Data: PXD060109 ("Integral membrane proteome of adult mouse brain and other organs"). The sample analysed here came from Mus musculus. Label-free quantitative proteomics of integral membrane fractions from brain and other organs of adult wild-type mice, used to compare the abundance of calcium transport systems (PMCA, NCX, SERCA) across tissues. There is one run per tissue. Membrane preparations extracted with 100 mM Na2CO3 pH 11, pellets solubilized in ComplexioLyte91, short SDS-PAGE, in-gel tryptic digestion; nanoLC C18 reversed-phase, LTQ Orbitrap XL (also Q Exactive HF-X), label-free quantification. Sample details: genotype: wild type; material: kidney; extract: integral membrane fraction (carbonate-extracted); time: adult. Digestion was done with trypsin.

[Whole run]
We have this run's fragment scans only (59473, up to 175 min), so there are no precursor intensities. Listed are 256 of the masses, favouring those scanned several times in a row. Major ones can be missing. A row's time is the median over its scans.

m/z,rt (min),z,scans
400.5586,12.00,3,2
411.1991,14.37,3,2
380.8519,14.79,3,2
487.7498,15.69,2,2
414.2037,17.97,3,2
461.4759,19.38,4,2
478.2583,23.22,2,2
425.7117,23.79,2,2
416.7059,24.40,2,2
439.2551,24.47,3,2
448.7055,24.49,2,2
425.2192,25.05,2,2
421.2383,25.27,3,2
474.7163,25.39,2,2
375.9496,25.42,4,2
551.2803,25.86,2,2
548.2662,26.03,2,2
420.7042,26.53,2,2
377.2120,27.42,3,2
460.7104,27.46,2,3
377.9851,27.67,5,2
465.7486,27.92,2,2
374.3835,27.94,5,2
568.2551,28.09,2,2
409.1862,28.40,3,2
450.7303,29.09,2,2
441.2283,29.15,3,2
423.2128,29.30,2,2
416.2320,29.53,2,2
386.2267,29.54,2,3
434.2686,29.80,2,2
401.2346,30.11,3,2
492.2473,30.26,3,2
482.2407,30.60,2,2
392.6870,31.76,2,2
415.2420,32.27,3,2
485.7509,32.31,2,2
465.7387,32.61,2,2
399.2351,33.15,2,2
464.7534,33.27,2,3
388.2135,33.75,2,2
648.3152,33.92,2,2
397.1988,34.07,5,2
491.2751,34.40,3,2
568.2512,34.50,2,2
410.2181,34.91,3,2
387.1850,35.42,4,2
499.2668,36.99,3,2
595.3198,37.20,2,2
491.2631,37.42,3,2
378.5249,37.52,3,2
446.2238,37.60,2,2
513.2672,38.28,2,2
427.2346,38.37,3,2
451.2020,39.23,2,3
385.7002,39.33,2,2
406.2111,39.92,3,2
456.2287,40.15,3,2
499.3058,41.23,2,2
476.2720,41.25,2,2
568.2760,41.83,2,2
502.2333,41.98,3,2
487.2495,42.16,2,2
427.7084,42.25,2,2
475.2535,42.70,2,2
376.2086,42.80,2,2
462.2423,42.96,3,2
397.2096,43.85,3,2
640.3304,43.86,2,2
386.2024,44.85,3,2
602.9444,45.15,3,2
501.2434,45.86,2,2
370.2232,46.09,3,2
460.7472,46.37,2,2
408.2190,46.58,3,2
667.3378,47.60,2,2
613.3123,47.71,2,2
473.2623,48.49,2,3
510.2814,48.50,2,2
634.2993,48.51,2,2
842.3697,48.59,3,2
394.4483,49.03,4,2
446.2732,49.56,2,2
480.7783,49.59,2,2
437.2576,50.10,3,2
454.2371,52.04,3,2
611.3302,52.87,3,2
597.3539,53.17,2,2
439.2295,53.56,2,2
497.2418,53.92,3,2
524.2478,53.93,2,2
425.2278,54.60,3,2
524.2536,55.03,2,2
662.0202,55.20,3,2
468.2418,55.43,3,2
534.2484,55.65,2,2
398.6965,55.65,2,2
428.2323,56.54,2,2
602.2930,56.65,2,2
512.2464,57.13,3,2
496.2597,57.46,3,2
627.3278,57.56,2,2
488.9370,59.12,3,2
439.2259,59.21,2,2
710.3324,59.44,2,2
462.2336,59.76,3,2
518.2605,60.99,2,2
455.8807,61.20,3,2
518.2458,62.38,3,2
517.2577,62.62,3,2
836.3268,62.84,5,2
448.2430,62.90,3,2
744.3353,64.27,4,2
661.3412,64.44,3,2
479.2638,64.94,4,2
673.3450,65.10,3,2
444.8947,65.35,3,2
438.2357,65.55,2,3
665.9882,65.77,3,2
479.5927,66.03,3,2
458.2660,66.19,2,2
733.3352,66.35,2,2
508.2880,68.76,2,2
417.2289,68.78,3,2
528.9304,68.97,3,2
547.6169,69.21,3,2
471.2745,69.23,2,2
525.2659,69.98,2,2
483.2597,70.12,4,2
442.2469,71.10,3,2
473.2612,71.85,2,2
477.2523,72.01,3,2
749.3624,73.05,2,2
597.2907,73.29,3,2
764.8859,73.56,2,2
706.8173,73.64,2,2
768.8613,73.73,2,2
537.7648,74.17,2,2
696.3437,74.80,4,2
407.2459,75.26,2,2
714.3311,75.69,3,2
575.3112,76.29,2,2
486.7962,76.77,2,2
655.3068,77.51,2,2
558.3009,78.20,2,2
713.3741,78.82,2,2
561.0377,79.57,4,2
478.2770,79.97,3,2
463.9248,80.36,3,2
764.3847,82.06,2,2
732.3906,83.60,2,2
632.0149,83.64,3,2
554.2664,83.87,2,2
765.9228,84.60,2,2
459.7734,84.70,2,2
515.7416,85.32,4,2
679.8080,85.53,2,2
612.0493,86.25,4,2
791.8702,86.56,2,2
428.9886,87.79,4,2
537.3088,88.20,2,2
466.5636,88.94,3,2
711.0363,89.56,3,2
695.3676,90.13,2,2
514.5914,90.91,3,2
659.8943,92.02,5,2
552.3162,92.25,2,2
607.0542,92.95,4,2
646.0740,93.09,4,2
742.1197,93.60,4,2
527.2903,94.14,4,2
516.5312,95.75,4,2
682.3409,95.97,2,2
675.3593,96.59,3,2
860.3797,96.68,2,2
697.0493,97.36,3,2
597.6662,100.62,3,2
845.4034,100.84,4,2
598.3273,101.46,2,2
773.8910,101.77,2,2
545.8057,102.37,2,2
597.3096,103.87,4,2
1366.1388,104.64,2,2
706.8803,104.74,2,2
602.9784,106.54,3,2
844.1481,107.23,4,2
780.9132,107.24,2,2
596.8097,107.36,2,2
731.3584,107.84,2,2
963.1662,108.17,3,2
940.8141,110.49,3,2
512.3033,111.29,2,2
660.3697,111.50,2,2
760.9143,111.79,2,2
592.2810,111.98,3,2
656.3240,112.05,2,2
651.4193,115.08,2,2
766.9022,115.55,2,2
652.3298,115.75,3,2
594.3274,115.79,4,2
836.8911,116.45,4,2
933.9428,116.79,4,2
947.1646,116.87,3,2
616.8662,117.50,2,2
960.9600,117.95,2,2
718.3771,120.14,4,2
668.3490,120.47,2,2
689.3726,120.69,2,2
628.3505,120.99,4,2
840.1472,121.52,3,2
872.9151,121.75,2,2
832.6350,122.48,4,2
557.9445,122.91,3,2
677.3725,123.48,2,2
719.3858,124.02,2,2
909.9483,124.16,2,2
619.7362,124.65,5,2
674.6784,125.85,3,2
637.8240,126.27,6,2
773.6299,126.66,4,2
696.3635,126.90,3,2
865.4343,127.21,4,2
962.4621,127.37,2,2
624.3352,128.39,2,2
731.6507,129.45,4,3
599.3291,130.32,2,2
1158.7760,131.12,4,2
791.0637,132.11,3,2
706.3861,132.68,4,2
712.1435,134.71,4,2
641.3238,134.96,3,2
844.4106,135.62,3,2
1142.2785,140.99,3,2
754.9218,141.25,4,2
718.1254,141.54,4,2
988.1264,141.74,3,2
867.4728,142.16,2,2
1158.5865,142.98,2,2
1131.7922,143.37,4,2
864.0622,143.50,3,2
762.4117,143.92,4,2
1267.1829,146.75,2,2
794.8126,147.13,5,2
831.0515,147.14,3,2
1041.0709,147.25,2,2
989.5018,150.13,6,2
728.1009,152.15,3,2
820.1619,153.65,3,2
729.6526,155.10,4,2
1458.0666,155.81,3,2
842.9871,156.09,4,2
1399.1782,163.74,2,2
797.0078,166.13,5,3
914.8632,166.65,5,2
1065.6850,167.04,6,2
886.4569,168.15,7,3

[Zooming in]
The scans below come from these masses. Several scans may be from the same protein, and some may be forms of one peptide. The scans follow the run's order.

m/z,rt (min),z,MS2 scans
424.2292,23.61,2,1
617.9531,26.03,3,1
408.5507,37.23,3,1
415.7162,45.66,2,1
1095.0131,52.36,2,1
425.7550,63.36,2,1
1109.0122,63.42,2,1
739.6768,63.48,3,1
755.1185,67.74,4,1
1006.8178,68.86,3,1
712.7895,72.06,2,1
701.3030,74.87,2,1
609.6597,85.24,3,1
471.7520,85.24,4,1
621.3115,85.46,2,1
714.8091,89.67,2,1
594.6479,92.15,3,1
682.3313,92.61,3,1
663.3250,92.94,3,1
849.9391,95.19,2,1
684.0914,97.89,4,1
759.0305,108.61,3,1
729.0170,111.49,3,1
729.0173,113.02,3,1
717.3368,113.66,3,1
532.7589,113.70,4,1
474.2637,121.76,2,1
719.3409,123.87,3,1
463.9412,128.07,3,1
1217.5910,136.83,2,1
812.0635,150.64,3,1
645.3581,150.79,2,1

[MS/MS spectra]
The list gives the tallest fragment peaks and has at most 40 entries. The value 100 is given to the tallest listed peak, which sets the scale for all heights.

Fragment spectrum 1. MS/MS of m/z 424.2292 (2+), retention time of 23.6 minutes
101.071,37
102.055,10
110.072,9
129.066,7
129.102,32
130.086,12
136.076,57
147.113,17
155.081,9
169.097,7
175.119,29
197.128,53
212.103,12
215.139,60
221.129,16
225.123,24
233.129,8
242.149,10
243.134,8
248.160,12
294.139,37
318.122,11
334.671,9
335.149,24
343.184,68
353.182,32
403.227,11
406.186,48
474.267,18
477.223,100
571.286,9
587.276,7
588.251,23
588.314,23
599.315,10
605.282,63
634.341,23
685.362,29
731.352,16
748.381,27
Peak annotations:
m/z 147.113: y1 +K
m/z 248.160: y2 +T
m/z 634.341: y6
m/z 748.381: y7 +N
m/z 129.102: y1-H2O
m/z 130.086: y1-NH3
m/z 731.352: y7-NH3
m/z 102.055: imm E
Peptide candidates:
  VNGSLETK	probable

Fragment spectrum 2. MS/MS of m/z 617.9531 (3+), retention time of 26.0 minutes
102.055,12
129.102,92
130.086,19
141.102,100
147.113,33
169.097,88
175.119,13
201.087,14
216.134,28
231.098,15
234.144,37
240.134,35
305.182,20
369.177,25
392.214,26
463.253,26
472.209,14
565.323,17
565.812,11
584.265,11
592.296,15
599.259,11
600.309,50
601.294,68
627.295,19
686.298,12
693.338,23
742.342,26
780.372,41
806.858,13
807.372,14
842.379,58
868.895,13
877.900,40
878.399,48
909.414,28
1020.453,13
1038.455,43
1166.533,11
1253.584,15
Peak annotations:
m/z 147.113: y1 +K
m/z 234.144: y2 +S
m/z 305.182: y3 +A
m/z 392.214: y4 +S
m/z 463.253: y5 +A
m/z 592.296: y6 +E
m/z 693.338: y7 +T
m/z 780.372: y8 +S
m/z 909.414: y9 +E
m/z 1038.455: y10 +E
m/z 1253.584: y12 +SK
m/z 627.295: y12++
m/z 742.342: y14++ +TE
m/z 806.858: y15++ +E
m/z 842.379: y16++ +A
m/z 877.900: y17++ +A
m/z 169.097: b2 +PA
m/z 240.134: b3 +A
m/z 369.177: b4 +E
m/z 686.298: b7 +TES
m/z 129.102: y1-H2O
m/z 130.086: y1-NH3
m/z 216.134: y2-H2O
m/z 1020.453: y10-H2O
m/z 868.895: y17-H2O++
m/z 141.102: a2
m/z 201.087: int(AE)
m/z 231.098: int(ET)
m/z 102.055: imm E
m/z 878.399: y17++ iso1
Peptide candidates:
  PAAETESKEESTEASASK	confident

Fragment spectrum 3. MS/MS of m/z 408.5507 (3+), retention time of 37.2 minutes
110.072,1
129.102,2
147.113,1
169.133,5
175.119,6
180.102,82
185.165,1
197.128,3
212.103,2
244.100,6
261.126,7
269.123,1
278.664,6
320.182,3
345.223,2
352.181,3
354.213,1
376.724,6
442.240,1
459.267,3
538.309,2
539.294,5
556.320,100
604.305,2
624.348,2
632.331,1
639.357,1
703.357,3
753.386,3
Peak annotations:
m/z 175.119: y1 +R
m/z 624.348: y4 +TK[Carbamidomethyl]Y
m/z 753.386: y5 +E
Peptide candidates:
  VNGSLETK[Carbamidomethyl]YR	unlikely

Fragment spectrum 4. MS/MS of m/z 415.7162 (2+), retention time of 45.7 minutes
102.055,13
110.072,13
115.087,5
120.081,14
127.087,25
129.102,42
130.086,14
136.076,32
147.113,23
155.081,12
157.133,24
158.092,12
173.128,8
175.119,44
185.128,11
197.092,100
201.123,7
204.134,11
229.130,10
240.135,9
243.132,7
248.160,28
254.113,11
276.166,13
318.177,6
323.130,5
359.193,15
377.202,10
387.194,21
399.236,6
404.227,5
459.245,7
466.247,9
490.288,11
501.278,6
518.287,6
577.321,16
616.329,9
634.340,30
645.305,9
Against scan 1, the neutral mass is about 17.03 Da lighter. Recurring here: that scan's y1, y2 and y6.
Peak annotations:
m/z 147.113: y1 +K
m/z 248.160: y2 +T
m/z 377.202: y3 +E
m/z 490.288: y4 +L
m/z 577.321: y5 +S
m/z 634.340: y6 +G
m/z 197.092: b2 +VN[Ammonia-loss]
m/z 254.113: b3 +G
m/z 129.102: y1-H2O
m/z 130.086: y1-NH3
m/z 359.193: y3-H2O
m/z 616.329: y6-H2O
m/z 173.128: int(SL-CO)
m/z 201.123: int(SL)
m/z 243.132: int(LE)
m/z 102.055: imm E
Peptide candidates:
  VN[Ammonia-loss]GSLETK	likely

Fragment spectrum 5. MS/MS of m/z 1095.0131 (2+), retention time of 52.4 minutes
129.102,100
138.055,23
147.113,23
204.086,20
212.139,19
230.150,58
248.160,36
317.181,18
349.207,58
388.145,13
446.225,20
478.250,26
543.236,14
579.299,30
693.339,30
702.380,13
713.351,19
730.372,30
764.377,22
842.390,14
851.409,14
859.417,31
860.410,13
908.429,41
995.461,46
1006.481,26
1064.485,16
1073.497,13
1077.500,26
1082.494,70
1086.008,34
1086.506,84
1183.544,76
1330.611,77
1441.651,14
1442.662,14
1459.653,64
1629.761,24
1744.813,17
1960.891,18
Peak annotations:
m/z 147.113: y1 +K
m/z 248.160: y2 +T
m/z 349.207: y3 +T
m/z 478.250: y4 +E
m/z 579.299: y5 +T
m/z 693.339: y6 +N
m/z 764.377: y7 +A
m/z 851.409: y8 +S
m/z 908.429: y9 +G
m/z 995.461: y10 +S
m/z 1082.494: y11 +S
m/z 1183.544: y12 +T
m/z 1330.611: y13 +F
m/z 1459.653: y14 +E
m/z 1629.761: y16 +GL
m/z 230.150: b2 +TK
m/z 317.181: b3 +S
m/z 446.225: b4 +E
m/z 730.372: b7 +NGL
m/z 859.417: b8 +E
m/z 1006.481: b9 +F
m/z 129.102: y1-H2O
m/z 1064.485: y11-H2O
m/z 1441.651: y14-H2O
m/z 212.139: b2-H2O
m/z 543.236: b5-NH3
m/z 713.351: b7-NH3
m/z 842.390: b8-NH3
m/z 702.380: a7
m/z 1086.008: parent-H2O++
m/z 1086.506: parent-NH3++
m/z 388.145: int(SENG)
m/z 1442.662: y14-H2O iso1
Peptide candidates:
  TKSENGLEFTSSGSANTETTK	confident

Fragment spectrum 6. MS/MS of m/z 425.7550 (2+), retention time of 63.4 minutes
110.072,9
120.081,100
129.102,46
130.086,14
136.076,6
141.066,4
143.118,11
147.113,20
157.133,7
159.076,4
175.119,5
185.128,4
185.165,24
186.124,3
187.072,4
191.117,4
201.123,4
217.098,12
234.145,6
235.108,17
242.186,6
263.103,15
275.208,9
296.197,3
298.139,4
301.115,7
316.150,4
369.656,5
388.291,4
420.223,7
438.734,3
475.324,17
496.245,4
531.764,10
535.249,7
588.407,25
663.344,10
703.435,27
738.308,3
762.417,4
Peak annotations:
m/z 147.113: y1 +K
m/z 275.208: y2 +K
m/z 388.291: y3 +L
m/z 475.324: y4 +S
m/z 588.407: y5 +I
m/z 703.435: y6 +D
m/z 263.103: b2 +FD
m/z 129.102: y1-H2O
m/z 130.086: y1-NH3
m/z 235.108: a2
m/z 201.123: int(IS)
m/z 242.186: int(LK)
m/z 298.139: int(DIS-H2O)
m/z 316.150: int(DIS)
m/z 120.081: imm F
Peptide candidates:
  FDISLKK	confident
Likely also present: VIADNVKDWSK, 3+, precursor 425.56. Ions: y2 234.145, y3 420.223, y4 535.249, y5 663.344, y6 762.417

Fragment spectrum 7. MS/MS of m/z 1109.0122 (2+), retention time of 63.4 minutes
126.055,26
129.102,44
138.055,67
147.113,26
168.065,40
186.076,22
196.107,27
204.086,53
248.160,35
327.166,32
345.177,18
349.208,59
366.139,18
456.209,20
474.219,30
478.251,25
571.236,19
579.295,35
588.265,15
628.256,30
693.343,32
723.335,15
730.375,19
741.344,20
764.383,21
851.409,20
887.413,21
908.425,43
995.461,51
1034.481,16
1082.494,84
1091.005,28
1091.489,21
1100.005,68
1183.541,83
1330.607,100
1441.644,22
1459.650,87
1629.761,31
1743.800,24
Peak annotations:
m/z 147.113: y1 +K
m/z 248.160: y2 +T
m/z 349.208: y3 +T
m/z 478.251: y4 +E
m/z 579.295: y5 +T
m/z 693.343: y6 +N
m/z 764.383: y7 +A
m/z 851.409: y8 +S
m/z 908.425: y9 +G
m/z 995.461: y10 +S
m/z 1082.494: y11 +S
m/z 1183.541: y12 +T
m/z 1330.607: y13 +F
m/z 1459.650: y14 +E
m/z 1629.761: y16 +GL
m/z 1743.800: y17 +N
m/z 345.177: b3 +[Formyl]-TKS
m/z 474.219: b4 +E
m/z 588.265: b5 +N
m/z 887.413: b8 +GLE
m/z 1034.481: b9 +F
m/z 129.102: y1-H2O
m/z 1441.644: y14-H2O
m/z 327.166: b3-H2O
m/z 456.209: b4-H2O
m/z 571.236: b5-NH3
m/z 628.256: b6-NH3
m/z 741.344: b7-NH3
m/z 1100.005: parent-H2O++
Peptide candidates:
  [Formyl]-TKSENGLEFTSSGSANTETTK	possible
  TK[Formyl]SENGLEFTSSGSANTETTK	possible
Same sequence; the site is what is uncertain.

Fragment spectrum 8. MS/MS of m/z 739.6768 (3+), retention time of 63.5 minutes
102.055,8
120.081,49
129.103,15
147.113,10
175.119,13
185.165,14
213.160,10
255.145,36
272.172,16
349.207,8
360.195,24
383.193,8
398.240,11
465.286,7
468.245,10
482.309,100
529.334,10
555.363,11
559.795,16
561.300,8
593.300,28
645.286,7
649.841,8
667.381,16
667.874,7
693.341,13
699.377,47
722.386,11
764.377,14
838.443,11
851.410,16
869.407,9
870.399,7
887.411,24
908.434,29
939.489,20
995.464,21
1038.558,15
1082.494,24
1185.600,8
Relative to scan 5, the neutral mass is about 28.00 Da heavier. Shared peaks include scan 5's y1, y3, y6, y7, y8, y9, y10 and y11. Moved by the same mass: that scan's b8 to 887.411.
Peak annotations:
m/z 147.113: y1 +K
m/z 349.207: y3 +TT
m/z 693.341: y6 +NTE
m/z 764.377: y7 +A
m/z 851.410: y8 +S
m/z 908.434: y9 +G
m/z 995.464: y10 +S
m/z 1082.494: y11 +S
m/z 645.286: b6
m/z 887.411: b8 +LE
m/z 129.103: y1-H2O
m/z 869.407: b8-H2O
m/z 102.055: a1
m/z 120.081: imm F
Peptide candidates:
  [Formyl]-TKSENGLEFTSSGSANTETTK	likely
  TK[Formyl]SENGLEFTSSGSANTETTK	unlikely
Same sequence; the site is what is uncertain.

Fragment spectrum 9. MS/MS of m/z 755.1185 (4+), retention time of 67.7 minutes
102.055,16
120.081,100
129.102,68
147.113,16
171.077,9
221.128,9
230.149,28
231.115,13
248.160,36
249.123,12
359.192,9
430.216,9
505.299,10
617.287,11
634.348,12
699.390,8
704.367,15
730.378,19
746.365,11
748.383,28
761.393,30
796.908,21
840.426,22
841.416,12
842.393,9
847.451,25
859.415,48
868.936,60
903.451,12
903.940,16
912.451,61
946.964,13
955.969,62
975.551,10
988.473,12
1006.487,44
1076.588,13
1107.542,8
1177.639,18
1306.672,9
Relative to scan 5, this peptide measures about 828.43 Da heavier. Recurring here: that scan's b2, b7, b8, b9, y1 and y2. Shifted by that mass: that scan's y3 to 1177.639 (y11 here), y4 to 1306.672 (y12 here).
Peak annotations:
m/z 147.113: y1 +K
m/z 248.160: y2 +T
m/z 634.348: y6
m/z 748.383: y7 +N
m/z 847.451: y8 +V
m/z 975.551: y9 +K
m/z 1076.588: y10 +T
m/z 1177.639: y11 +T
m/z 1306.672: y12 +E
m/z 704.367: y13++ +T
m/z 761.393: y14++ +N
m/z 796.908: y15++ +A
m/z 840.426: y16++ +S
m/z 868.936: y17++ +G
m/z 912.451: y18++ +S
m/z 955.969: y19++ +S
m/z 230.149: b2 +TK
m/z 617.287: b6
m/z 730.378: b7 +L
m/z 859.415: b8 +E
m/z 430.216: b8++
m/z 1006.487: b9 +F
m/z 1107.542: b10 +T
m/z 129.102: y1-H2O
m/z 359.192: y3-H2O
m/z 903.451: y18-H2O++
m/z 903.940: y18-NH3++
m/z 946.964: y19-H2O++
m/z 842.393: b8-NH3
m/z 988.473: b9-H2O
m/z 221.128: int(FT-CO)
m/z 231.115: int(FT-H2O)
m/z 249.123: int(FT)
m/z 102.055: imm E
m/z 120.081: imm F
Peptide candidates:
  TKSENGLEFTSSGSANTETTKVNGSLETK	confident

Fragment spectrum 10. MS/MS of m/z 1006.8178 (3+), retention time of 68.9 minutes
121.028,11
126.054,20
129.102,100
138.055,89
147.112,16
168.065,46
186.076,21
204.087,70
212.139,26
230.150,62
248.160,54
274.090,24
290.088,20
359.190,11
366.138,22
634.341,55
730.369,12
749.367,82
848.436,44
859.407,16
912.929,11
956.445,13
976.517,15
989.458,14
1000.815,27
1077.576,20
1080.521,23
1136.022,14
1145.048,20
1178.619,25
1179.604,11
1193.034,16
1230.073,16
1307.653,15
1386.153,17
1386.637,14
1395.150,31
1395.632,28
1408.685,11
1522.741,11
Relative to scan 9, the neutral mass is about 0.99 Da heavier. The peaks in common include that scan's b2, b7, b8, y1, y2 and y6. Shifted by that mass: that scan's y7 to 749.367, y8 to 848.436, y9 to 976.517, y10 to 1077.576, y11 to 1178.619.
Peak annotations:
m/z 147.112: y1 +K
m/z 248.160: y2 +T
m/z 634.341: y6
m/z 749.367: y7 +N[Deamidated]
m/z 848.436: y8 +V
m/z 976.517: y9 +K
m/z 1077.576: y10 +T
m/z 1178.619: y11 +T
m/z 1307.653: y12 +E
m/z 1408.685: y13 +T
m/z 1522.741: y14 +N
m/z 912.929: y18++
m/z 956.445: y19++ +S
m/z 1080.521: y21++ +FT
m/z 1145.048: y22++ +E
m/z 1230.073: y24++ +GL
m/z 1395.150: y27++ +SEN
m/z 230.150: b2 +TK
m/z 730.369: b7
m/z 859.407: b8 +E
m/z 1193.034: b23++
m/z 1386.153: b27++
m/z 129.102: y1-H2O
m/z 359.190: y3-H2O
m/z 1136.022: y22-H2O++
m/z 1386.637: y27-NH3++
m/z 212.139: b2-H2O
m/z 989.458: b9-NH3
m/z 1000.815: parent-H2O+++
Peptide candidates:
  TKSENGLEFTSSGSANTETTKVN[Deamidated]GSLETK	confident

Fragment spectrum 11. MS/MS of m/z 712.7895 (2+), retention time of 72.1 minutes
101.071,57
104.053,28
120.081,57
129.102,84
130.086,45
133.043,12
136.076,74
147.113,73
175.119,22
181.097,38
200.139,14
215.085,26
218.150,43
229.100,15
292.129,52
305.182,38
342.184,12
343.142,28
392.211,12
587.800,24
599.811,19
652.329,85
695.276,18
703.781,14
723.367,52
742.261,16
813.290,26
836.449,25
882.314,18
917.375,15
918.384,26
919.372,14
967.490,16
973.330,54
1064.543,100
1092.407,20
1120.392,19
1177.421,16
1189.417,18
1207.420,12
Peak annotations:
m/z 147.113: y1 +K
m/z 218.150: y2 +A
m/z 305.182: y3 +S
m/z 292.129: b2 +YQ
m/z 742.261: b6
m/z 813.290: b7 +A
m/z 973.330: b8 +C[Carbamidomethyl]
m/z 1120.392: b9 +F
m/z 1207.420: b10 +S
m/z 129.102: y1-H2O
m/z 130.086: y1-NH3
m/z 200.139: y2-H2O
m/z 1189.417: b10-H2O
m/z 1092.407: a9
m/z 703.781: parent-H2O++
m/z 101.071: imm Q
m/z 120.081: imm F
m/z 133.043: imm C(cam)
m/z 136.076: imm Y
Peptide candidates:
  YQVDPDAC[Carbamidomethyl]FSAK and an aluminium ion in place of three protons (+23.958 Da), position not fixed by the fragments	probable

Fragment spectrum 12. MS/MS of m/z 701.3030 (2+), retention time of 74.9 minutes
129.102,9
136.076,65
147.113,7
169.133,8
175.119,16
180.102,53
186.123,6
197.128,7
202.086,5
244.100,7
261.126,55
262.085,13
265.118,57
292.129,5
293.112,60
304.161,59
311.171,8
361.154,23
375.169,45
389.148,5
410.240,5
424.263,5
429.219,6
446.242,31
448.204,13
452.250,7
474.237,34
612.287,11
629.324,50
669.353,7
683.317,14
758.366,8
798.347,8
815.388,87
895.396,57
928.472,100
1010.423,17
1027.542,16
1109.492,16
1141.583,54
Peak annotations:
m/z 147.113: y1 +K
m/z 452.250: y4 +FSA
m/z 683.317: y6 +AC[Carbamidomethyl]
m/z 798.347: y7 +D
m/z 895.396: y8 +P
m/z 448.204: y8++
m/z 1010.423: y9 +D
m/z 1109.492: y10 +V
m/z 293.112: b2 +YQ[Deamidated]
m/z 129.102: y1-H2O
m/z 265.118: a2
m/z 136.076: imm Y
Peptide candidates:
  YQ[Deamidated]VDPDAC[Carbamidomethyl]FSAK	confident

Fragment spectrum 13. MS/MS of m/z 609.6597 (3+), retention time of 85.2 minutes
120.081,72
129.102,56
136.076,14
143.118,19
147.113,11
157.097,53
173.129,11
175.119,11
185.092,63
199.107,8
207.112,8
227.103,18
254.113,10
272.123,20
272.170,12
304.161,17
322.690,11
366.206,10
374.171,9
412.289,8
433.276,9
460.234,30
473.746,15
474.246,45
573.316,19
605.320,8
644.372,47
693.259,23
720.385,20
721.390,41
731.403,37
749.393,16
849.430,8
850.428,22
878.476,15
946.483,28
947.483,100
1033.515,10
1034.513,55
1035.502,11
Peak annotations:
m/z 147.113: y1 +K
m/z 433.276: y4 +TGK
m/z 644.372: y6 +PN
m/z 322.690: y6++
m/z 731.403: y7 +S
m/z 366.206: y7++
m/z 878.476: y8 +F
m/z 412.289: b4
m/z 129.102: y1-H2O
m/z 474.246: y9-H2O++
m/z 1035.502: y10-NH3
m/z 143.118: a2
m/z 157.097: int(SP-CO)
m/z 185.092: int(SP)
m/z 120.081: imm F
Peptide candidates:
  GLKLTFDSSFSPNTGKK	probable

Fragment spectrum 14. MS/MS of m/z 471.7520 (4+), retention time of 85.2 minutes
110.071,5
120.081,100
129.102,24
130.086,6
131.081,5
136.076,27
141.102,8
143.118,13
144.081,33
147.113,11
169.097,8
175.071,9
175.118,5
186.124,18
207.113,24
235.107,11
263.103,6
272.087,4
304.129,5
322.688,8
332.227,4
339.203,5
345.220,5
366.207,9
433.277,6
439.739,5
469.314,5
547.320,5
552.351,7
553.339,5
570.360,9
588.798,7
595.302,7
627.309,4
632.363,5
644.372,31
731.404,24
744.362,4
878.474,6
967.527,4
Peak annotations:
m/z 147.113: y1 +K
m/z 332.227: y3 +GK
m/z 433.277: y4 +T
m/z 547.320: y5 +N
m/z 644.372: y6 +P
m/z 322.688: y6++
m/z 731.404: y7 +S
m/z 366.207: y7++
m/z 878.474: y8 +F
m/z 439.739: y8++
m/z 469.314: b4
m/z 570.360: b5 +T
m/z 129.102: y1-H2O
m/z 130.086: y1-NH3
m/z 339.203: b3-NH3
m/z 552.351: b5-H2O
m/z 553.339: b5-NH3
m/z 175.071: int(SS)
m/z 186.124: int(GK)
m/z 207.113: int(SF-CO)
m/z 235.107: int(SF)
m/z 263.103: int(FD)
m/z 120.081: imm F
Peptide candidates:
  [Carbamidomethyl]-GLKLTFDSSFSPNTGKK	possible
  GLK[Carbamidomethyl]LTFDSSFSPNTGKK	unlikely
Same sequence; the site is what is uncertain.

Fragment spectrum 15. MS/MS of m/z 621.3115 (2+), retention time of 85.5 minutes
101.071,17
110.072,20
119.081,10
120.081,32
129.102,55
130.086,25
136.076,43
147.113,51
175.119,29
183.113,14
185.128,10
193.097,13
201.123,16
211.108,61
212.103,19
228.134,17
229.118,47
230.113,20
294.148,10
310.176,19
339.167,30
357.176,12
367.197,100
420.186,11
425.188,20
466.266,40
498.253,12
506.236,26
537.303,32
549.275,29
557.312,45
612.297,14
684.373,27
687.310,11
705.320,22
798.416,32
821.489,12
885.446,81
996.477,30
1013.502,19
Peak annotations:
m/z 147.113: y1 +K
m/z 310.176: y2 +Y
m/z 367.197: y3 +G
m/z 466.266: y4 +V
m/z 537.303: y5 +A
m/z 684.373: y6 +F
m/z 798.416: y7 +N
m/z 885.446: y8 +S
m/z 1013.502: y9 +Q
m/z 229.118: b2 +[Formyl]-VT
m/z 357.176: b3 +Q
m/z 705.320: b6 +SNF
m/z 129.102: y1-H2O
m/z 130.086: y1-NH3
m/z 996.477: y9-NH3
m/z 498.253: y9-H2O++
m/z 211.108: b2-H2O
m/z 339.167: b3-H2O
m/z 687.310: b6-H2O
m/z 201.123: a2
m/z 212.103: int(TQ-H2O)
m/z 228.134: int(AVG)
m/z 230.113: int(TQ)
m/z 420.186: int(SNFA)
m/z 101.071: imm Q
m/z 120.081: imm F
m/z 136.076: imm Y
Peptide candidates:
  [Formyl]-VTQSNFAVGYK	probable

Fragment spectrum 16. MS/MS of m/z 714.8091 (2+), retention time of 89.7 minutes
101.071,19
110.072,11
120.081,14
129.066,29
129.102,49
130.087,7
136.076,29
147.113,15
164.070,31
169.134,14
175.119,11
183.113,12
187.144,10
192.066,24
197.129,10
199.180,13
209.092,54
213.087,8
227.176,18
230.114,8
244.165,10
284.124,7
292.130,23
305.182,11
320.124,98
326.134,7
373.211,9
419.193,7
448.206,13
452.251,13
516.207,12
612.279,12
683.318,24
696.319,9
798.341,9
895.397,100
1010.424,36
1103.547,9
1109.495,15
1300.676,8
Relative to scan 12, the neutral mass is about 27.01 Da heavier. Shared peaks include scan 12's y1, y4, y6, y7, y8, y8++, y9 and y10. Shifted by that mass: that scan's b2 to 320.124.
Peak annotations:
m/z 147.113: y1 +K
m/z 305.182: y3 +SA
m/z 452.251: y4 +F
m/z 612.279: y5 +C[Carbamidomethyl]
m/z 683.318: y6 +A
m/z 798.341: y7 +D
m/z 895.397: y8 +P
m/z 448.206: y8++
m/z 1010.424: y9 +D
m/z 1109.495: y10 +V
m/z 192.066: b1 +[Formyl]-Y
m/z 320.124: b2 +Q
m/z 419.193: b3 +V
m/z 129.102: y1-H2O
m/z 130.087: y1-NH3
m/z 516.207: b4-H2O
m/z 164.070: a1
m/z 292.130: a2
m/z 213.087: int(DP)
m/z 284.124: int(PDA)
m/z 101.071: imm Q
m/z 120.081: imm F
m/z 136.076: imm Y
Peptide candidates:
  [Formyl]-YQVDPDAC[Carbamidomethyl]FSAK	probable

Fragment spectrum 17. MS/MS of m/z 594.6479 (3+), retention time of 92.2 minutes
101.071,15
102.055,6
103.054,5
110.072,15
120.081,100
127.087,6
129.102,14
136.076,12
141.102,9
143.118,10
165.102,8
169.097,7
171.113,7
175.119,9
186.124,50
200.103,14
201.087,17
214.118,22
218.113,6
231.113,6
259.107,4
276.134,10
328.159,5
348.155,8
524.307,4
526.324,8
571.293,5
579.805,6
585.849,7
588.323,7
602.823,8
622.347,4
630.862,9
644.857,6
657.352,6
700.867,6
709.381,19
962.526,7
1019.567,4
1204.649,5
Peak annotations:
m/z 218.113: y2 +QA
m/z 214.118: b2 +NV
m/z 328.159: b3 +N
m/z 588.323: b12++
m/z 644.857: b13++ +L
m/z 709.381: b14++ +E
m/z 200.103: y2-H2O
m/z 201.087: y2-NH3
m/z 348.155: y3-NH3
m/z 579.805: b12-NH3++
m/z 700.867: b14-NH3++
m/z 186.124: a2
m/z 143.118: int(LG-CO)
m/z 171.113: int(LG)
m/z 276.134: int(FQ)
m/z 101.071: imm Q
m/z 102.055: imm E
m/z 110.072: imm H
m/z 120.081: imm F
Peptide candidates:
  NVNAGGH[Carbamidomethyl]KLGLGLEFQA	unlikely
  NVNAGGHK[Carbamidomethyl]LGLGLEFQA	unlikely
Same sequence; the site is what is uncertain.

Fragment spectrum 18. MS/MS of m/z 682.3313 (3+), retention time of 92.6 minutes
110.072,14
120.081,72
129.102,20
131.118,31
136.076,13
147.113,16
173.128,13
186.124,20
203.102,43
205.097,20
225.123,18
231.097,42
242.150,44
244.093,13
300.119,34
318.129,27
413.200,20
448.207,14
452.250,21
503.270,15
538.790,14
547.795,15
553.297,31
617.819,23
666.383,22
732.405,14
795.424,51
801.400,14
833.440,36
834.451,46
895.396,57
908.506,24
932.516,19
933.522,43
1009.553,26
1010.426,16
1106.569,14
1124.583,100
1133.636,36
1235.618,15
Peak annotations:
m/z 147.113: y1 +K
m/z 452.250: y4 +FSA
m/z 895.396: y8
m/z 448.207: y8++
m/z 1010.426: y9 +D
m/z 205.097: b2 +FG
m/z 129.102: y1-H2O
m/z 242.150: int(GIA)
m/z 120.081: imm F
m/z 136.076: imm Y
Peptide candidates:
  FGIAAK[Carbamidomethyl]YQVDPDAC[Carbamidomethyl]FSAK	unlikely

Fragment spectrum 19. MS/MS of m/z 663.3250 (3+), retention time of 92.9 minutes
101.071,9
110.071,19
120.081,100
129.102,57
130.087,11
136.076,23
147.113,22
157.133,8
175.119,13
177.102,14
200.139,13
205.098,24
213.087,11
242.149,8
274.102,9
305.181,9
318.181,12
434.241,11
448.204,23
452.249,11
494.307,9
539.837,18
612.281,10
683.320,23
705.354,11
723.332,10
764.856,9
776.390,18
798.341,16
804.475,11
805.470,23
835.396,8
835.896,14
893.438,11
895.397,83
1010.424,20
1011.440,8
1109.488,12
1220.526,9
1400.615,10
Relative to scan 16, the neutral mass is about 559.35 Da heavier. Shared peaks include scan 16's y4, y5, y6, y7, y8, y8++, y9 and y10.
Peak annotations:
m/z 147.113: y1 +K
m/z 305.181: y3 +SA
m/z 452.249: y4 +F
m/z 612.281: y5 +C[Carbamidomethyl]
m/z 683.320: y6 +A
m/z 798.341: y7 +D
m/z 895.397: y8 +P
m/z 448.204: y8++
m/z 1010.424: y9 +D
m/z 1109.488: y10 +V
m/z 1400.615: y12 +YQ
m/z 764.856: y13++ +K
m/z 835.896: y15++ +AA
m/z 205.098: b2 +FG
m/z 318.181: b3 +I
m/z 129.102: y1-H2O
m/z 130.087: y1-NH3
m/z 200.139: y2-H2O
m/z 434.241: y4-H2O
m/z 1220.526: y11-NH3
m/z 177.102: a2
m/z 213.087: int(DP)
m/z 242.149: int(GIA)
m/z 101.071: imm Q
m/z 120.081: imm F
m/z 136.076: imm Y
Peptide candidates:
  FGIAAKYQVDPDAC[Carbamidomethyl]FSAK	confident

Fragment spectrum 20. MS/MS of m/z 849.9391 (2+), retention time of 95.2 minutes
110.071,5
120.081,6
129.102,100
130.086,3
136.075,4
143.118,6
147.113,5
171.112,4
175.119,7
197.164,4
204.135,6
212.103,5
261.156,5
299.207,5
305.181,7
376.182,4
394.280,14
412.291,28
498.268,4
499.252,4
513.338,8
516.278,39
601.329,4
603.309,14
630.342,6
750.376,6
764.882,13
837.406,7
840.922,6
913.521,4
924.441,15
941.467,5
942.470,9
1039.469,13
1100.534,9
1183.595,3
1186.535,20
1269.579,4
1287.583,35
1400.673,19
Against scan 13, this peptide measures about 128.09 Da lighter. The peaks in common include that scan's b4 and y1. Moved by the same mass: that scan's y4 to 305.181 (y3 here), y6 to 516.278 (y5 here), y7 to 603.309 (y6 here), y8 to 750.376 (y7 here).
Peak annotations:
m/z 147.113: y1 +K
m/z 204.135: y2 +G
m/z 305.181: y3 +T
m/z 516.278: y5 +PN
m/z 603.309: y6 +S
m/z 750.376: y7 +F
m/z 837.406: y8 +S
m/z 924.441: y9 +S
m/z 1039.469: y10 +D
m/z 1186.535: y11 +F
m/z 1287.583: y12 +T
m/z 1400.673: y13 +L
m/z 764.882: y14++ +K
m/z 171.112: b2 +GL
m/z 299.207: b3 +K
m/z 412.291: b4 +L
m/z 513.338: b5 +T
m/z 1183.595: b11
m/z 129.102: y1-H2O
m/z 130.086: y1-NH3
m/z 498.268: y5-H2O
m/z 499.252: y5-NH3
m/z 1269.579: y12-H2O
m/z 394.280: b4-H2O
m/z 143.118: a2
m/z 212.103: int(PN)
m/z 120.081: imm F
Peptide candidates:
  GLKLTFDSSFSPNTGK	confident

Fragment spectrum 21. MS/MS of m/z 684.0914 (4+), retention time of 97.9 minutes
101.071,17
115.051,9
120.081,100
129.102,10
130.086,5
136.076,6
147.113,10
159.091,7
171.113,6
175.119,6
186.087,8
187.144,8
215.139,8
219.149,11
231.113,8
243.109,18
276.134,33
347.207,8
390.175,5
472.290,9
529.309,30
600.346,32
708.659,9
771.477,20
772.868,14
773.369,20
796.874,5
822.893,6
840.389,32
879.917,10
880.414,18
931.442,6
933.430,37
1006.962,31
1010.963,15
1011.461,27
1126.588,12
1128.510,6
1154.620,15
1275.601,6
Peak annotations:
m/z 175.119: y1 +R
m/z 472.290: y4 +PSI
m/z 529.309: y5 +G
m/z 600.346: y6 +A
m/z 772.868: b13++
m/z 879.917: b15++ +VD
m/z 1010.963: b17++ +FD
m/z 120.081: imm F
m/z 136.076: imm Y
m/z 773.369: b13++ iso1
m/z 880.414: b15++ iso1
m/z 1011.461: b17++ iso1
Peptide candidates:
  TGYKREHINLGC[Carbamidomethyl]DVDFDIAGPSIR	probable

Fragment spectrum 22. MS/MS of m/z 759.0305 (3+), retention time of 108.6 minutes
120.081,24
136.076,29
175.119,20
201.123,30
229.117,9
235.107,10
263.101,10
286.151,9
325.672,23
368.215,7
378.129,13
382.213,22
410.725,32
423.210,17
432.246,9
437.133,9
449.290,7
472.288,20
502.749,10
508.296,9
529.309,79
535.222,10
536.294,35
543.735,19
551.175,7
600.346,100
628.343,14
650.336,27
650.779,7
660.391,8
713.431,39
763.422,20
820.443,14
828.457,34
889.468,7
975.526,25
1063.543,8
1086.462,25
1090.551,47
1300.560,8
Relative to scan 21, the neutral mass is about 458.27 Da lighter. Shared peaks include that scan's y1, y4, y5 and y6. Shifted by that mass, divided by the ion's charge: scan 21's b13++ to 543.735 (b9++ here), b15++ to 650.779 (b11++ here).
Peak annotations:
m/z 175.119: y1 +R
m/z 472.288: y4 +PSI
m/z 529.309: y5 +G
m/z 600.346: y6 +A
m/z 713.431: y7 +I
m/z 828.457: y8 +D
m/z 975.526: y9 +F
m/z 1090.551: y10 +D
m/z 286.151: b2 +RE
m/z 423.210: b3 +H
m/z 536.294: b4 +I
m/z 650.336: b5 +N
m/z 325.672: b5++
m/z 763.422: b6 +L
m/z 382.213: b6++
m/z 820.443: b7 +G
m/z 410.725: b7++
m/z 1086.462: b9 +C[Trioxidation]D
m/z 543.735: b9++
m/z 1300.560: b11 +VD
m/z 650.779: b11++
m/z 535.222: b9-NH3++
m/z 508.296: a4
m/z 201.123: int(SI)
m/z 229.117: int(DI)
m/z 235.107: int(DF-CO)
m/z 263.101: int(DF)
m/z 378.129: int(DFD)
m/z 437.133: int(LGC[Trioxidation]D)
m/z 120.081: imm F
Peptide candidates:
  REHINLGC[Trioxidation]DVDFDIAGPSIR	probable

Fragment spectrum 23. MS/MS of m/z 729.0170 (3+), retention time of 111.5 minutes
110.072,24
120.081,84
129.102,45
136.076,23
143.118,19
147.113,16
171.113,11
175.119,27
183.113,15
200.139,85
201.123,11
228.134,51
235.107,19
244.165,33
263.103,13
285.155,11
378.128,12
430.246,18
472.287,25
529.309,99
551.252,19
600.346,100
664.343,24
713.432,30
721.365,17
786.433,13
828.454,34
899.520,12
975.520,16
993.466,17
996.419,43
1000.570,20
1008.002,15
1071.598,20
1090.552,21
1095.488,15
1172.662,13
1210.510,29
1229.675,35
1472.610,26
Relative to scan 21, the neutral mass is about 548.31 Da lighter. Recurring here: scan 21's y1, y4, y5 and y6.
Peak annotations:
m/z 175.119: y1 +R
m/z 472.287: y4 +PSI
m/z 529.309: y5 +G
m/z 600.346: y6 +A
m/z 713.432: y7 +I
m/z 828.454: y8 +D
m/z 975.520: y9 +F
m/z 1090.552: y10 +D
m/z 551.252: b4
m/z 664.343: b5 +L
m/z 721.365: b6 +G
m/z 996.419: b8 +C[Carbamidomethyl]D
m/z 1095.488: b9 +V
m/z 1210.510: b10 +D
m/z 1472.610: b12 +FD
m/z 228.134: y4-NH3++
m/z 143.118: int(LG-CO)
m/z 171.113: int(LG)
m/z 183.113: int(SI-H2O)
m/z 201.123: int(SI)
m/z 235.107: int(DF-CO)
m/z 263.103: int(DF)
m/z 285.155: int(NLG)
m/z 378.128: int(DFD)
m/z 110.072: imm H
m/z 120.081: imm F
Peptide candidates:
  EH[Carbamidomethyl]INLGC[Carbamidomethyl]DVDFDIAGPSIR	possible
  E[Carbamidomethyl]HINLGC[Carbamidomethyl]DVDFDIAGPSIR	unlikely
Same sequence; the site is what is uncertain.

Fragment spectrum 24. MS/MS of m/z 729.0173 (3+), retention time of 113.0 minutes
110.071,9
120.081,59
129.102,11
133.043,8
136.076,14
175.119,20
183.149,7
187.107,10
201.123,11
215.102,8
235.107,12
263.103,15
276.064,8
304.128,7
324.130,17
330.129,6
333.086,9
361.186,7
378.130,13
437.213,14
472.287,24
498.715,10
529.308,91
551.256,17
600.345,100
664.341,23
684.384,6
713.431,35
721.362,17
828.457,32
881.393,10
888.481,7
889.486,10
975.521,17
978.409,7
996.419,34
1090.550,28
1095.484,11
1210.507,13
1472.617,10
Against scan 21, this peptide measures about 548.31 Da lighter. Recurring here: scan 21's y1, y4, y5 and y6. Moved by the same mass, divided by the ion's charge: that scan's b13++ to 498.715 (b8++ here).
Peak annotations:
m/z 175.119: y1 +R
m/z 472.287: y4 +PSI
m/z 529.308: y5 +G
m/z 600.345: y6 +A
m/z 713.431: y7 +I
m/z 828.457: y8 +D
m/z 975.521: y9 +F
m/z 1090.550: y10 +D
m/z 324.130: b2 +EH[Carbamidomethyl]
m/z 437.213: b3 +I
m/z 551.256: b4 +N
m/z 664.341: b5 +L
m/z 721.362: b6 +G
m/z 361.186: b6++
m/z 881.393: b7 +C[Carbamidomethyl]
m/z 996.419: b8 +D
m/z 498.715: b8++
m/z 1095.484: b9 +V
m/z 1210.507: b10 +D
m/z 1472.617: b12 +FD
m/z 978.409: b8-H2O
m/z 187.107: int(DV-CO)
m/z 201.123: int(SI)
m/z 215.102: int(DV)
m/z 235.107: int(DF-CO)
m/z 263.103: int(DF)
m/z 276.064: int(C[Carbamidomethyl]D)
m/z 330.129: int(DVD)
m/z 333.086: int(GC[Carbamidomethyl]D)
m/z 378.130: int(DFD)
m/z 110.071: imm H
m/z 120.081: imm F
m/z 133.043: imm C(cam)
Peptide candidates:
  EH[Carbamidomethyl]INLGC[Carbamidomethyl]DVDFDIAGPSIR	possible
  [Carbamidomethyl]-EHINLGC[Carbamidomethyl]DVDFDIAGPSIR	unlikely
  E[Carbamidomethyl]HINLGC[Carbamidomethyl]DVDFDIAGPSIR	unlikely
Same sequence; the site is what is uncertain.

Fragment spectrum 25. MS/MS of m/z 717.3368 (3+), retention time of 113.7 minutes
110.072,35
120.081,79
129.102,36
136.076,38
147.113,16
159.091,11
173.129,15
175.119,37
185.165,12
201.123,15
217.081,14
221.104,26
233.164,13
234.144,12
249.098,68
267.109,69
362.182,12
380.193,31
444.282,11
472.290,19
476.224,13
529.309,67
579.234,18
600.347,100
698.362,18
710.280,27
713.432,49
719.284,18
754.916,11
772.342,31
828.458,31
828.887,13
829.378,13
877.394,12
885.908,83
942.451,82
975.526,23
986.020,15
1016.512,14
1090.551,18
Against scan 21, this peptide measures about 583.35 Da lighter. Recurring here: scan 21's y1, y4, y5 and y6. Moved by the same mass, divided by the ion's charge: that scan's b17++ to 719.284 (b12++ here).
Peak annotations:
m/z 175.119: y1 +R
m/z 472.290: y4 +PSI
m/z 529.309: y5 +G
m/z 600.347: y6 +A
m/z 713.432: y7 +I
m/z 828.458: y8 +D
m/z 975.526: y9 +F
m/z 1090.551: y10 +D
m/z 772.342: y14++
m/z 828.887: y15++ +L
m/z 885.908: y16++ +N
m/z 942.451: y17++ +I
m/z 267.109: b2 +EH
m/z 380.193: b3 +I
m/z 719.284: b12++
m/z 877.394: y16-NH3++
m/z 249.098: b2-H2O
m/z 362.182: b3-H2O
m/z 476.224: b4-H2O
m/z 579.234: b10-H2O++
m/z 710.280: b12-H2O++
m/z 173.129: int(SI-CO)
m/z 201.123: int(SI)
m/z 110.072: imm H
m/z 120.081: imm F
Peptide candidates:
  EHINLGC[Carbamidomethyl]DVDFDIAGPSIR plus a sodium ion in place of a proton (+21.982 Da), site not determined	probable

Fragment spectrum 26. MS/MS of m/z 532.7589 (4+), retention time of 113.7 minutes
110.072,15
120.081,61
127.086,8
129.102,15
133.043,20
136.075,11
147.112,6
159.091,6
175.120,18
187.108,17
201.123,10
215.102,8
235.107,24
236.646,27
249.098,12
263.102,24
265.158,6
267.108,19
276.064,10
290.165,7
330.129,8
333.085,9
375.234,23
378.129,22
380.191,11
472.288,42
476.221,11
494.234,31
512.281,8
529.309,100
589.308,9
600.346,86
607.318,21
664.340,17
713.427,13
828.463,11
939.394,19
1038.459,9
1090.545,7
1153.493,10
Against scan 25, the neutral mass is about 21.98 Da lighter. Recurring here: scan 25's b3, y1, y4, y5, y6, y7, y8 and y10.
Peak annotations:
m/z 175.120: y1 +R
m/z 375.234: y3 +SI
m/z 472.288: y4 +P
m/z 236.646: y4++
m/z 529.309: y5 +G
m/z 265.158: y5++
m/z 600.346: y6 +A
m/z 713.427: y7 +I
m/z 828.463: y8 +D
m/z 1090.545: y10 +DF
m/z 267.108: b2 +EH
m/z 380.191: b3 +I
m/z 494.234: b4 +N
m/z 607.318: b5 +L
m/z 664.340: b6 +G
m/z 939.394: b8 +C[Carbamidomethyl]D
m/z 1038.459: b9 +V
m/z 1153.493: b10 +D
m/z 512.281: y5-NH3
m/z 249.098: b2-H2O
m/z 476.221: b4-H2O
m/z 589.308: b5-H2O
m/z 187.108: int(DV-CO)
m/z 201.123: int(SI)
m/z 215.102: int(DV)
m/z 235.107: int(DF-CO)
m/z 263.102: int(DF)
m/z 276.064: int(C[Carbamidomethyl]D)
m/z 330.129: int(DVD)
m/z 333.085: int(GC[Carbamidomethyl]D)
m/z 378.129: int(DFD)
m/z 110.072: imm H
m/z 120.081: imm F
m/z 133.043: imm C(cam)
Peptide candidates:
  EHINLGC[Carbamidomethyl]DVDFDIAGPSIR	confident

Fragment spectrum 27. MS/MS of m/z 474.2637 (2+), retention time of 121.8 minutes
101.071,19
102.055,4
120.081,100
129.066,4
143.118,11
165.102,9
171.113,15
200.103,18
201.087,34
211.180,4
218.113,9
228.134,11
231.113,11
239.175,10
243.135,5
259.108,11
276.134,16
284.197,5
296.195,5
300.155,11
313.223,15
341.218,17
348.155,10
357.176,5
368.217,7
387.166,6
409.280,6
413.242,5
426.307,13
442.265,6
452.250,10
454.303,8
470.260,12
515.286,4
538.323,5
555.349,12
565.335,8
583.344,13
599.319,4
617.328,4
Peak annotations:
m/z 218.113: y2 +QA
m/z 171.113: b2 +LG
m/z 284.197: b3 +L
m/z 341.218: b4 +G
m/z 454.303: b5 +L
m/z 583.344: b6 +E
m/z 200.103: y2-H2O
m/z 201.087: y2-NH3
m/z 348.155: y3-NH3
m/z 565.335: b6-H2O
m/z 143.118: a2
m/z 313.223: a4
m/z 426.307: a5
m/z 555.349: a6
m/z 228.134: int(GLG)
m/z 243.135: int(LE)
m/z 276.134: int(FQ)
m/z 300.155: int(GLE)
m/z 413.242: int(LGLE)
m/z 101.071: imm Q
m/z 102.055: imm E
m/z 120.081: imm F
Peptide candidates:
  LGLGLEFQA	confident

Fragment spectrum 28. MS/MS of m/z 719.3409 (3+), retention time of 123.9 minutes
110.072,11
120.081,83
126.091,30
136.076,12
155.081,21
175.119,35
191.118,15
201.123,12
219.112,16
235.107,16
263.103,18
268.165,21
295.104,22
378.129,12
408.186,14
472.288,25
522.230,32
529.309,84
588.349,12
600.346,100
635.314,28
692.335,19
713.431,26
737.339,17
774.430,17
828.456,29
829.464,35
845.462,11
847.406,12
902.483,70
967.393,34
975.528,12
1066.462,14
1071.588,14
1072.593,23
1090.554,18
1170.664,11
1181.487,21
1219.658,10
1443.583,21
Relative to scan 26, this peptide measures about 27.99 Da heavier. Recurring here: that scan's y1, y4, y5, y6, y7, y8 and y10. Moved by the same mass: that scan's b2 to 295.104, b3 to 408.186, b4 to 522.230, b5 to 635.314, b6 to 692.335.
Peak annotations:
m/z 175.119: y1 +R
m/z 472.288: y4 +PSI
m/z 529.309: y5 +G
m/z 600.346: y6 +A
m/z 713.431: y7 +I
m/z 828.456: y8 +D
m/z 975.528: y9 +F
m/z 1090.554: y10 +D
m/z 295.104: b2 +[Formyl]-EH
m/z 408.186: b3 +I
m/z 522.230: b4 +N
m/z 635.314: b5 +L
m/z 692.335: b6 +G
m/z 967.393: b8 +C[Carbamidomethyl]D
m/z 1066.462: b9 +V
m/z 1181.487: b10 +D
m/z 1443.583: b12 +FD
m/z 155.081: int(GP)
m/z 201.123: int(SI)
m/z 235.107: int(DF-CO)
m/z 263.103: int(DF)
m/z 378.129: int(DFD)
m/z 110.072: imm H
m/z 120.081: imm F
Peptide candidates:
  [Formyl]-EHINLGC[Carbamidomethyl]DVDFDIAGPSIR	probable

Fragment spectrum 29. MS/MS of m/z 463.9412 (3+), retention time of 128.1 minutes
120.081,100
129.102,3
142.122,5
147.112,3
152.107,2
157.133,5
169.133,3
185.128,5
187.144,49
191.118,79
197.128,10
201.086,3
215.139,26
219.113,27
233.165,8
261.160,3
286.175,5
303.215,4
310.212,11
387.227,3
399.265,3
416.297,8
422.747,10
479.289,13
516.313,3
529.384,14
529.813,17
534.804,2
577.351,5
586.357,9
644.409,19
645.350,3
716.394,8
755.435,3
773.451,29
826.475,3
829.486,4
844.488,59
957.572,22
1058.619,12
Peak annotations:
m/z 147.112: y1 +K
m/z 303.215: y2 +R
m/z 416.297: y3 +L
m/z 529.384: y4 +I
m/z 644.409: y5 +D
m/z 773.451: y6 +E
m/z 387.227: y6++
m/z 844.488: y7 +A
m/z 422.747: y7++
m/z 957.572: y8 +L
m/z 479.289: y8++
m/z 1058.619: y9 +T
m/z 529.813: y9++
m/z 586.357: y10++ +L
m/z 219.113: b2 +AF
m/z 129.102: y1-H2O
m/z 755.435: y6-H2O
m/z 826.475: y7-H2O
m/z 577.351: y10-H2O++
m/z 191.118: a2
m/z 157.133: int(LA-CO)
m/z 185.128: int(LA)
m/z 187.144: int(LT-CO)
m/z 197.128: int(LT-H2O)
m/z 201.086: int(AE)
m/z 215.139: int(LT)
m/z 233.165: int(FL-CO)
m/z 261.160: int(FL)
m/z 286.175: int(TLA)
m/z 120.081: imm F
Peptide candidates:
  AFLTLAEDILRK	confident

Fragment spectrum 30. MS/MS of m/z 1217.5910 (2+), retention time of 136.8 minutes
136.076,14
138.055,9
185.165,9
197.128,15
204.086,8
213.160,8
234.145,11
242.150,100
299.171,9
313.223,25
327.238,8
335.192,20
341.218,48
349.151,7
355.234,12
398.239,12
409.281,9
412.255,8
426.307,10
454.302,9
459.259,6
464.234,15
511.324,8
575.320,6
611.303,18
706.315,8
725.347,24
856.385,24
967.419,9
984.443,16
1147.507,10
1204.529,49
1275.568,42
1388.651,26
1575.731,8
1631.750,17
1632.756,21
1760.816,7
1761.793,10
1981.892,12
Peak annotations:
m/z 234.145: y2 +SK
m/z 335.192: y3 +T
m/z 464.234: y4 +E
m/z 611.303: y5 +F
m/z 725.347: y6 +N
m/z 856.385: y7 +M
m/z 984.443: y8 +Q
m/z 1147.507: y9 +Y
m/z 1204.529: y10 +G
m/z 1275.568: y11 +A
m/z 1388.651: y12 +L
m/z 1631.750: y14 +GW
m/z 242.150: b3 +GAL
m/z 341.218: b4 +V
m/z 454.302: b5 +L
m/z 511.324: b6 +G
m/z 967.419: y8-NH3
m/z 313.223: a4
m/z 426.307: a5
m/z 185.165: int(LV-CO)
m/z 213.160: int(LV)
m/z 349.151: int(GYQ)
m/z 136.076: imm Y
m/z 1632.756: y14 iso1
Peptide candidates:
  GALVLGYEGWLAGYQMNFETSK	confident

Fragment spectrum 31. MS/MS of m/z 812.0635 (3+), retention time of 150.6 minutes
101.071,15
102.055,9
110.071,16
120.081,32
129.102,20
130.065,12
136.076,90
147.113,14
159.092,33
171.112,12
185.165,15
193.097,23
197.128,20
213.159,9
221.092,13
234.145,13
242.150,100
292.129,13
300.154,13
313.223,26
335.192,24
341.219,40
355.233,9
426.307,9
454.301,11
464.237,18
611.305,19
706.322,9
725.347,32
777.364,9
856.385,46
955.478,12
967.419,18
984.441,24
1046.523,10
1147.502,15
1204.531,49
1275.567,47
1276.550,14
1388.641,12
Same neutral mass as scan 30, in a different charge state, but 14 min later. Recurring here: that scan's y5, y6, y7, y8, y9, y10, y11 and y12.
Peak annotations:
m/z 147.113: y1 +K
m/z 234.145: y2 +S
m/z 335.192: y3 +T
m/z 464.237: y4 +E
m/z 611.305: y5 +F
m/z 725.347: y6 +N
m/z 856.385: y7 +M
m/z 984.441: y8 +Q
m/z 1147.502: y9 +Y
m/z 1204.531: y10 +G
m/z 1275.567: y11 +A
m/z 1388.641: y12 +L
m/z 242.150: b3 +GAL
m/z 341.219: b4 +V
m/z 454.301: b5 +L
m/z 1046.523: b10
m/z 129.102: y1-H2O
m/z 159.092: y3-H2O++
m/z 967.419: y8-NH3
m/z 101.071: a2
m/z 313.223: a4
m/z 426.307: a5
m/z 171.112: int(LG)
m/z 185.165: int(LV-CO)
m/z 193.097: int(GY-CO)
m/z 213.159: int(LV)
m/z 221.092: int(GY)
m/z 292.129: int(YQ)
m/z 102.055: imm E
m/z 120.081: imm F
m/z 136.076: imm Y
Peptide candidates:
  GALVLGYEGWLAGYQMNFETSK	confident

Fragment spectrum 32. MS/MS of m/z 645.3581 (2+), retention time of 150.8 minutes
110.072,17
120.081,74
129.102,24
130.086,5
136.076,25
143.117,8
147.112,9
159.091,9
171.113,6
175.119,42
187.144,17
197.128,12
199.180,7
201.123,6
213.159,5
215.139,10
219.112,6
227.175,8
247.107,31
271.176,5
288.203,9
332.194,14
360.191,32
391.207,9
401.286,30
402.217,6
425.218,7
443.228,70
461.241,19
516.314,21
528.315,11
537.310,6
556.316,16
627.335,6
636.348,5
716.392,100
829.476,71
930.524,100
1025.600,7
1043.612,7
Peak annotations:
m/z 175.119: y1 +R
m/z 288.203: y2 +L
m/z 401.286: y3 +I
m/z 516.314: y4 +D
m/z 716.392: y6 +AE
m/z 829.476: y7 +L
m/z 930.524: y8 +T
m/z 1043.612: y9 +L
m/z 247.107: b2 +[Formyl]-AF
m/z 360.191: b3 +L
m/z 461.241: b4 +T
m/z 271.176: y2-NH3
m/z 1025.600: y9-H2O
m/z 443.228: b4-H2O
m/z 556.316: b5-H2O
m/z 219.112: a2
m/z 332.194: a3
m/z 636.348: parent-H2O++
m/z 187.144: int(LT-CO)
m/z 197.128: int(LT-H2O)
m/z 199.180: int(IL-CO)
m/z 215.139: int(LT)
m/z 227.175: int(IL)
m/z 120.081: imm F
Peptide candidates:
  [Formyl]-AFLTLAEDILR	probable

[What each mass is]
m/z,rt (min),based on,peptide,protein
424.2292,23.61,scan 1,VNGSLETK,Vdac1
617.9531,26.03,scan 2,PAAETESKEESTEASASK,Hm13
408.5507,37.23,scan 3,VNGSLETK[Carbamidomethyl]YR (only a guess),"Vdac1, if the peptide is right"
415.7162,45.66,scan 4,VN[Ammonia-loss]GSLETK (uncertain),"Vdac1, if the peptide is right"
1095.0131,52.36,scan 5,TKSENGLEFTSSGSANTETTK,Vdac1
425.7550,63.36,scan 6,FDISLKK,Hm13
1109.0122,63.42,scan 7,[Formyl]-TKSENGLEFTSSGSANTETTK (site uncertain),Vdac1
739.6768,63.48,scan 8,[Formyl]-TKSENGLEFTSSGSANTETTK (site uncertain),Vdac1
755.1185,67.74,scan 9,TKSENGLEFTSSGSANTETTKVNGSLETK,Vdac1
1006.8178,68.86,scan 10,TKSENGLEFTSSGSANTETTKVN[Deamidated]GSLETK,Vdac1
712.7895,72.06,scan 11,YQVDPDAC[Carbamidomethyl]FSAK with an aluminium ion in place of three protons (+23.958 Da) (unlocalised),Vdac1
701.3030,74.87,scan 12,YQ[Deamidated]VDPDAC[Carbamidomethyl]FSAK,Vdac1
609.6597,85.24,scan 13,GLKLTFDSSFSPNTGKK,Vdac1
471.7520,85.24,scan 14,[Carbamidomethyl]-GLKLTFDSSFSPNTGKK (only a guess),"Vdac1, if the peptide is right"
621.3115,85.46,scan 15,[Formyl]-VTQSNFAVGYK,Vdac1
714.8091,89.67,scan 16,[Formyl]-YQVDPDAC[Carbamidomethyl]FSAK,Vdac1
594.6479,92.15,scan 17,NVNAGGH[Carbamidomethyl]KLGLGLEFQA (only a guess),"Vdac1, if the peptide is right"
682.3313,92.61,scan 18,FGIAAK[Carbamidomethyl]YQVDPDAC[Carbamidomethyl]FSAK (only a guess),"Vdac1, if the peptide is right"
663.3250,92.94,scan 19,FGIAAKYQVDPDAC[Carbamidomethyl]FSAK,Vdac1
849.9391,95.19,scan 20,GLKLTFDSSFSPNTGK,Vdac1
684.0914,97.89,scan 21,TGYKREHINLGC[Carbamidomethyl]DVDFDIAGPSIR,Vdac1
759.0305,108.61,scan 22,REHINLGC[Trioxidation]DVDFDIAGPSIR,Vdac1
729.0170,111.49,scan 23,EH[Carbamidomethyl]INLGC[Carbamidomethyl]DVDFDIAGPSIR (uncertain),"Vdac1, if the peptide is right"
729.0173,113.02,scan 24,EH[Carbamidomethyl]INLGC[Carbamidomethyl]DVDFDIAGPSIR (uncertain),"Vdac1, if the peptide is right"
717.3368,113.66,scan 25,"EHINLGC[Carbamidomethyl]DVDFDIAGPSIR plus a sodium ion in place of a proton (+21.982 Da), site not determined",Vdac1
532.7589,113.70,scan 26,EHINLGC[Carbamidomethyl]DVDFDIAGPSIR,Vdac1
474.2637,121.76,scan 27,LGLGLEFQA,Vdac1
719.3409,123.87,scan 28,[Formyl]-EHINLGC[Carbamidomethyl]DVDFDIAGPSIR,Vdac1
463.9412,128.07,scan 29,AFLTLAEDILRK,Rab10
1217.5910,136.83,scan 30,GALVLGYEGWLAGYQMNFETSK,Vdac1
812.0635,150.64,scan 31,GALVLGYEGWLAGYQMNFETSK,Vdac1
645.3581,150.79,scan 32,[Formyl]-AFLTLAEDILR,Rab10

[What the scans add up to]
- Scans 1, 5, 7, 8, 9, 10, 11, 12, 13, 15, 16, 19, 20, 21, 22, 25, 26, 27, 28, 30 and 31: 13 peptides of Non-selective voltage-gated ion channel VDAC1 (Vdac1, Q60932). These scans cover residues 46-74, 107-123, 129-174, 177-187, 232-249 and 288-296 of its 296 residues. Scans 3, 4, 14, 17, 18, 23 and 24 may belong here too.
- Scans 2 and 6: 2 peptides of Signal peptide peptidase (Hm13, Q9D8V0). These scans cover residues 279-285 and 354-371 of its 378 residues.
- Scans 29 and 32: 2 peptides of Ras-related protein Rab-10 (Rab10, P61027). These scans cover residues 162-173 of its 200 residues.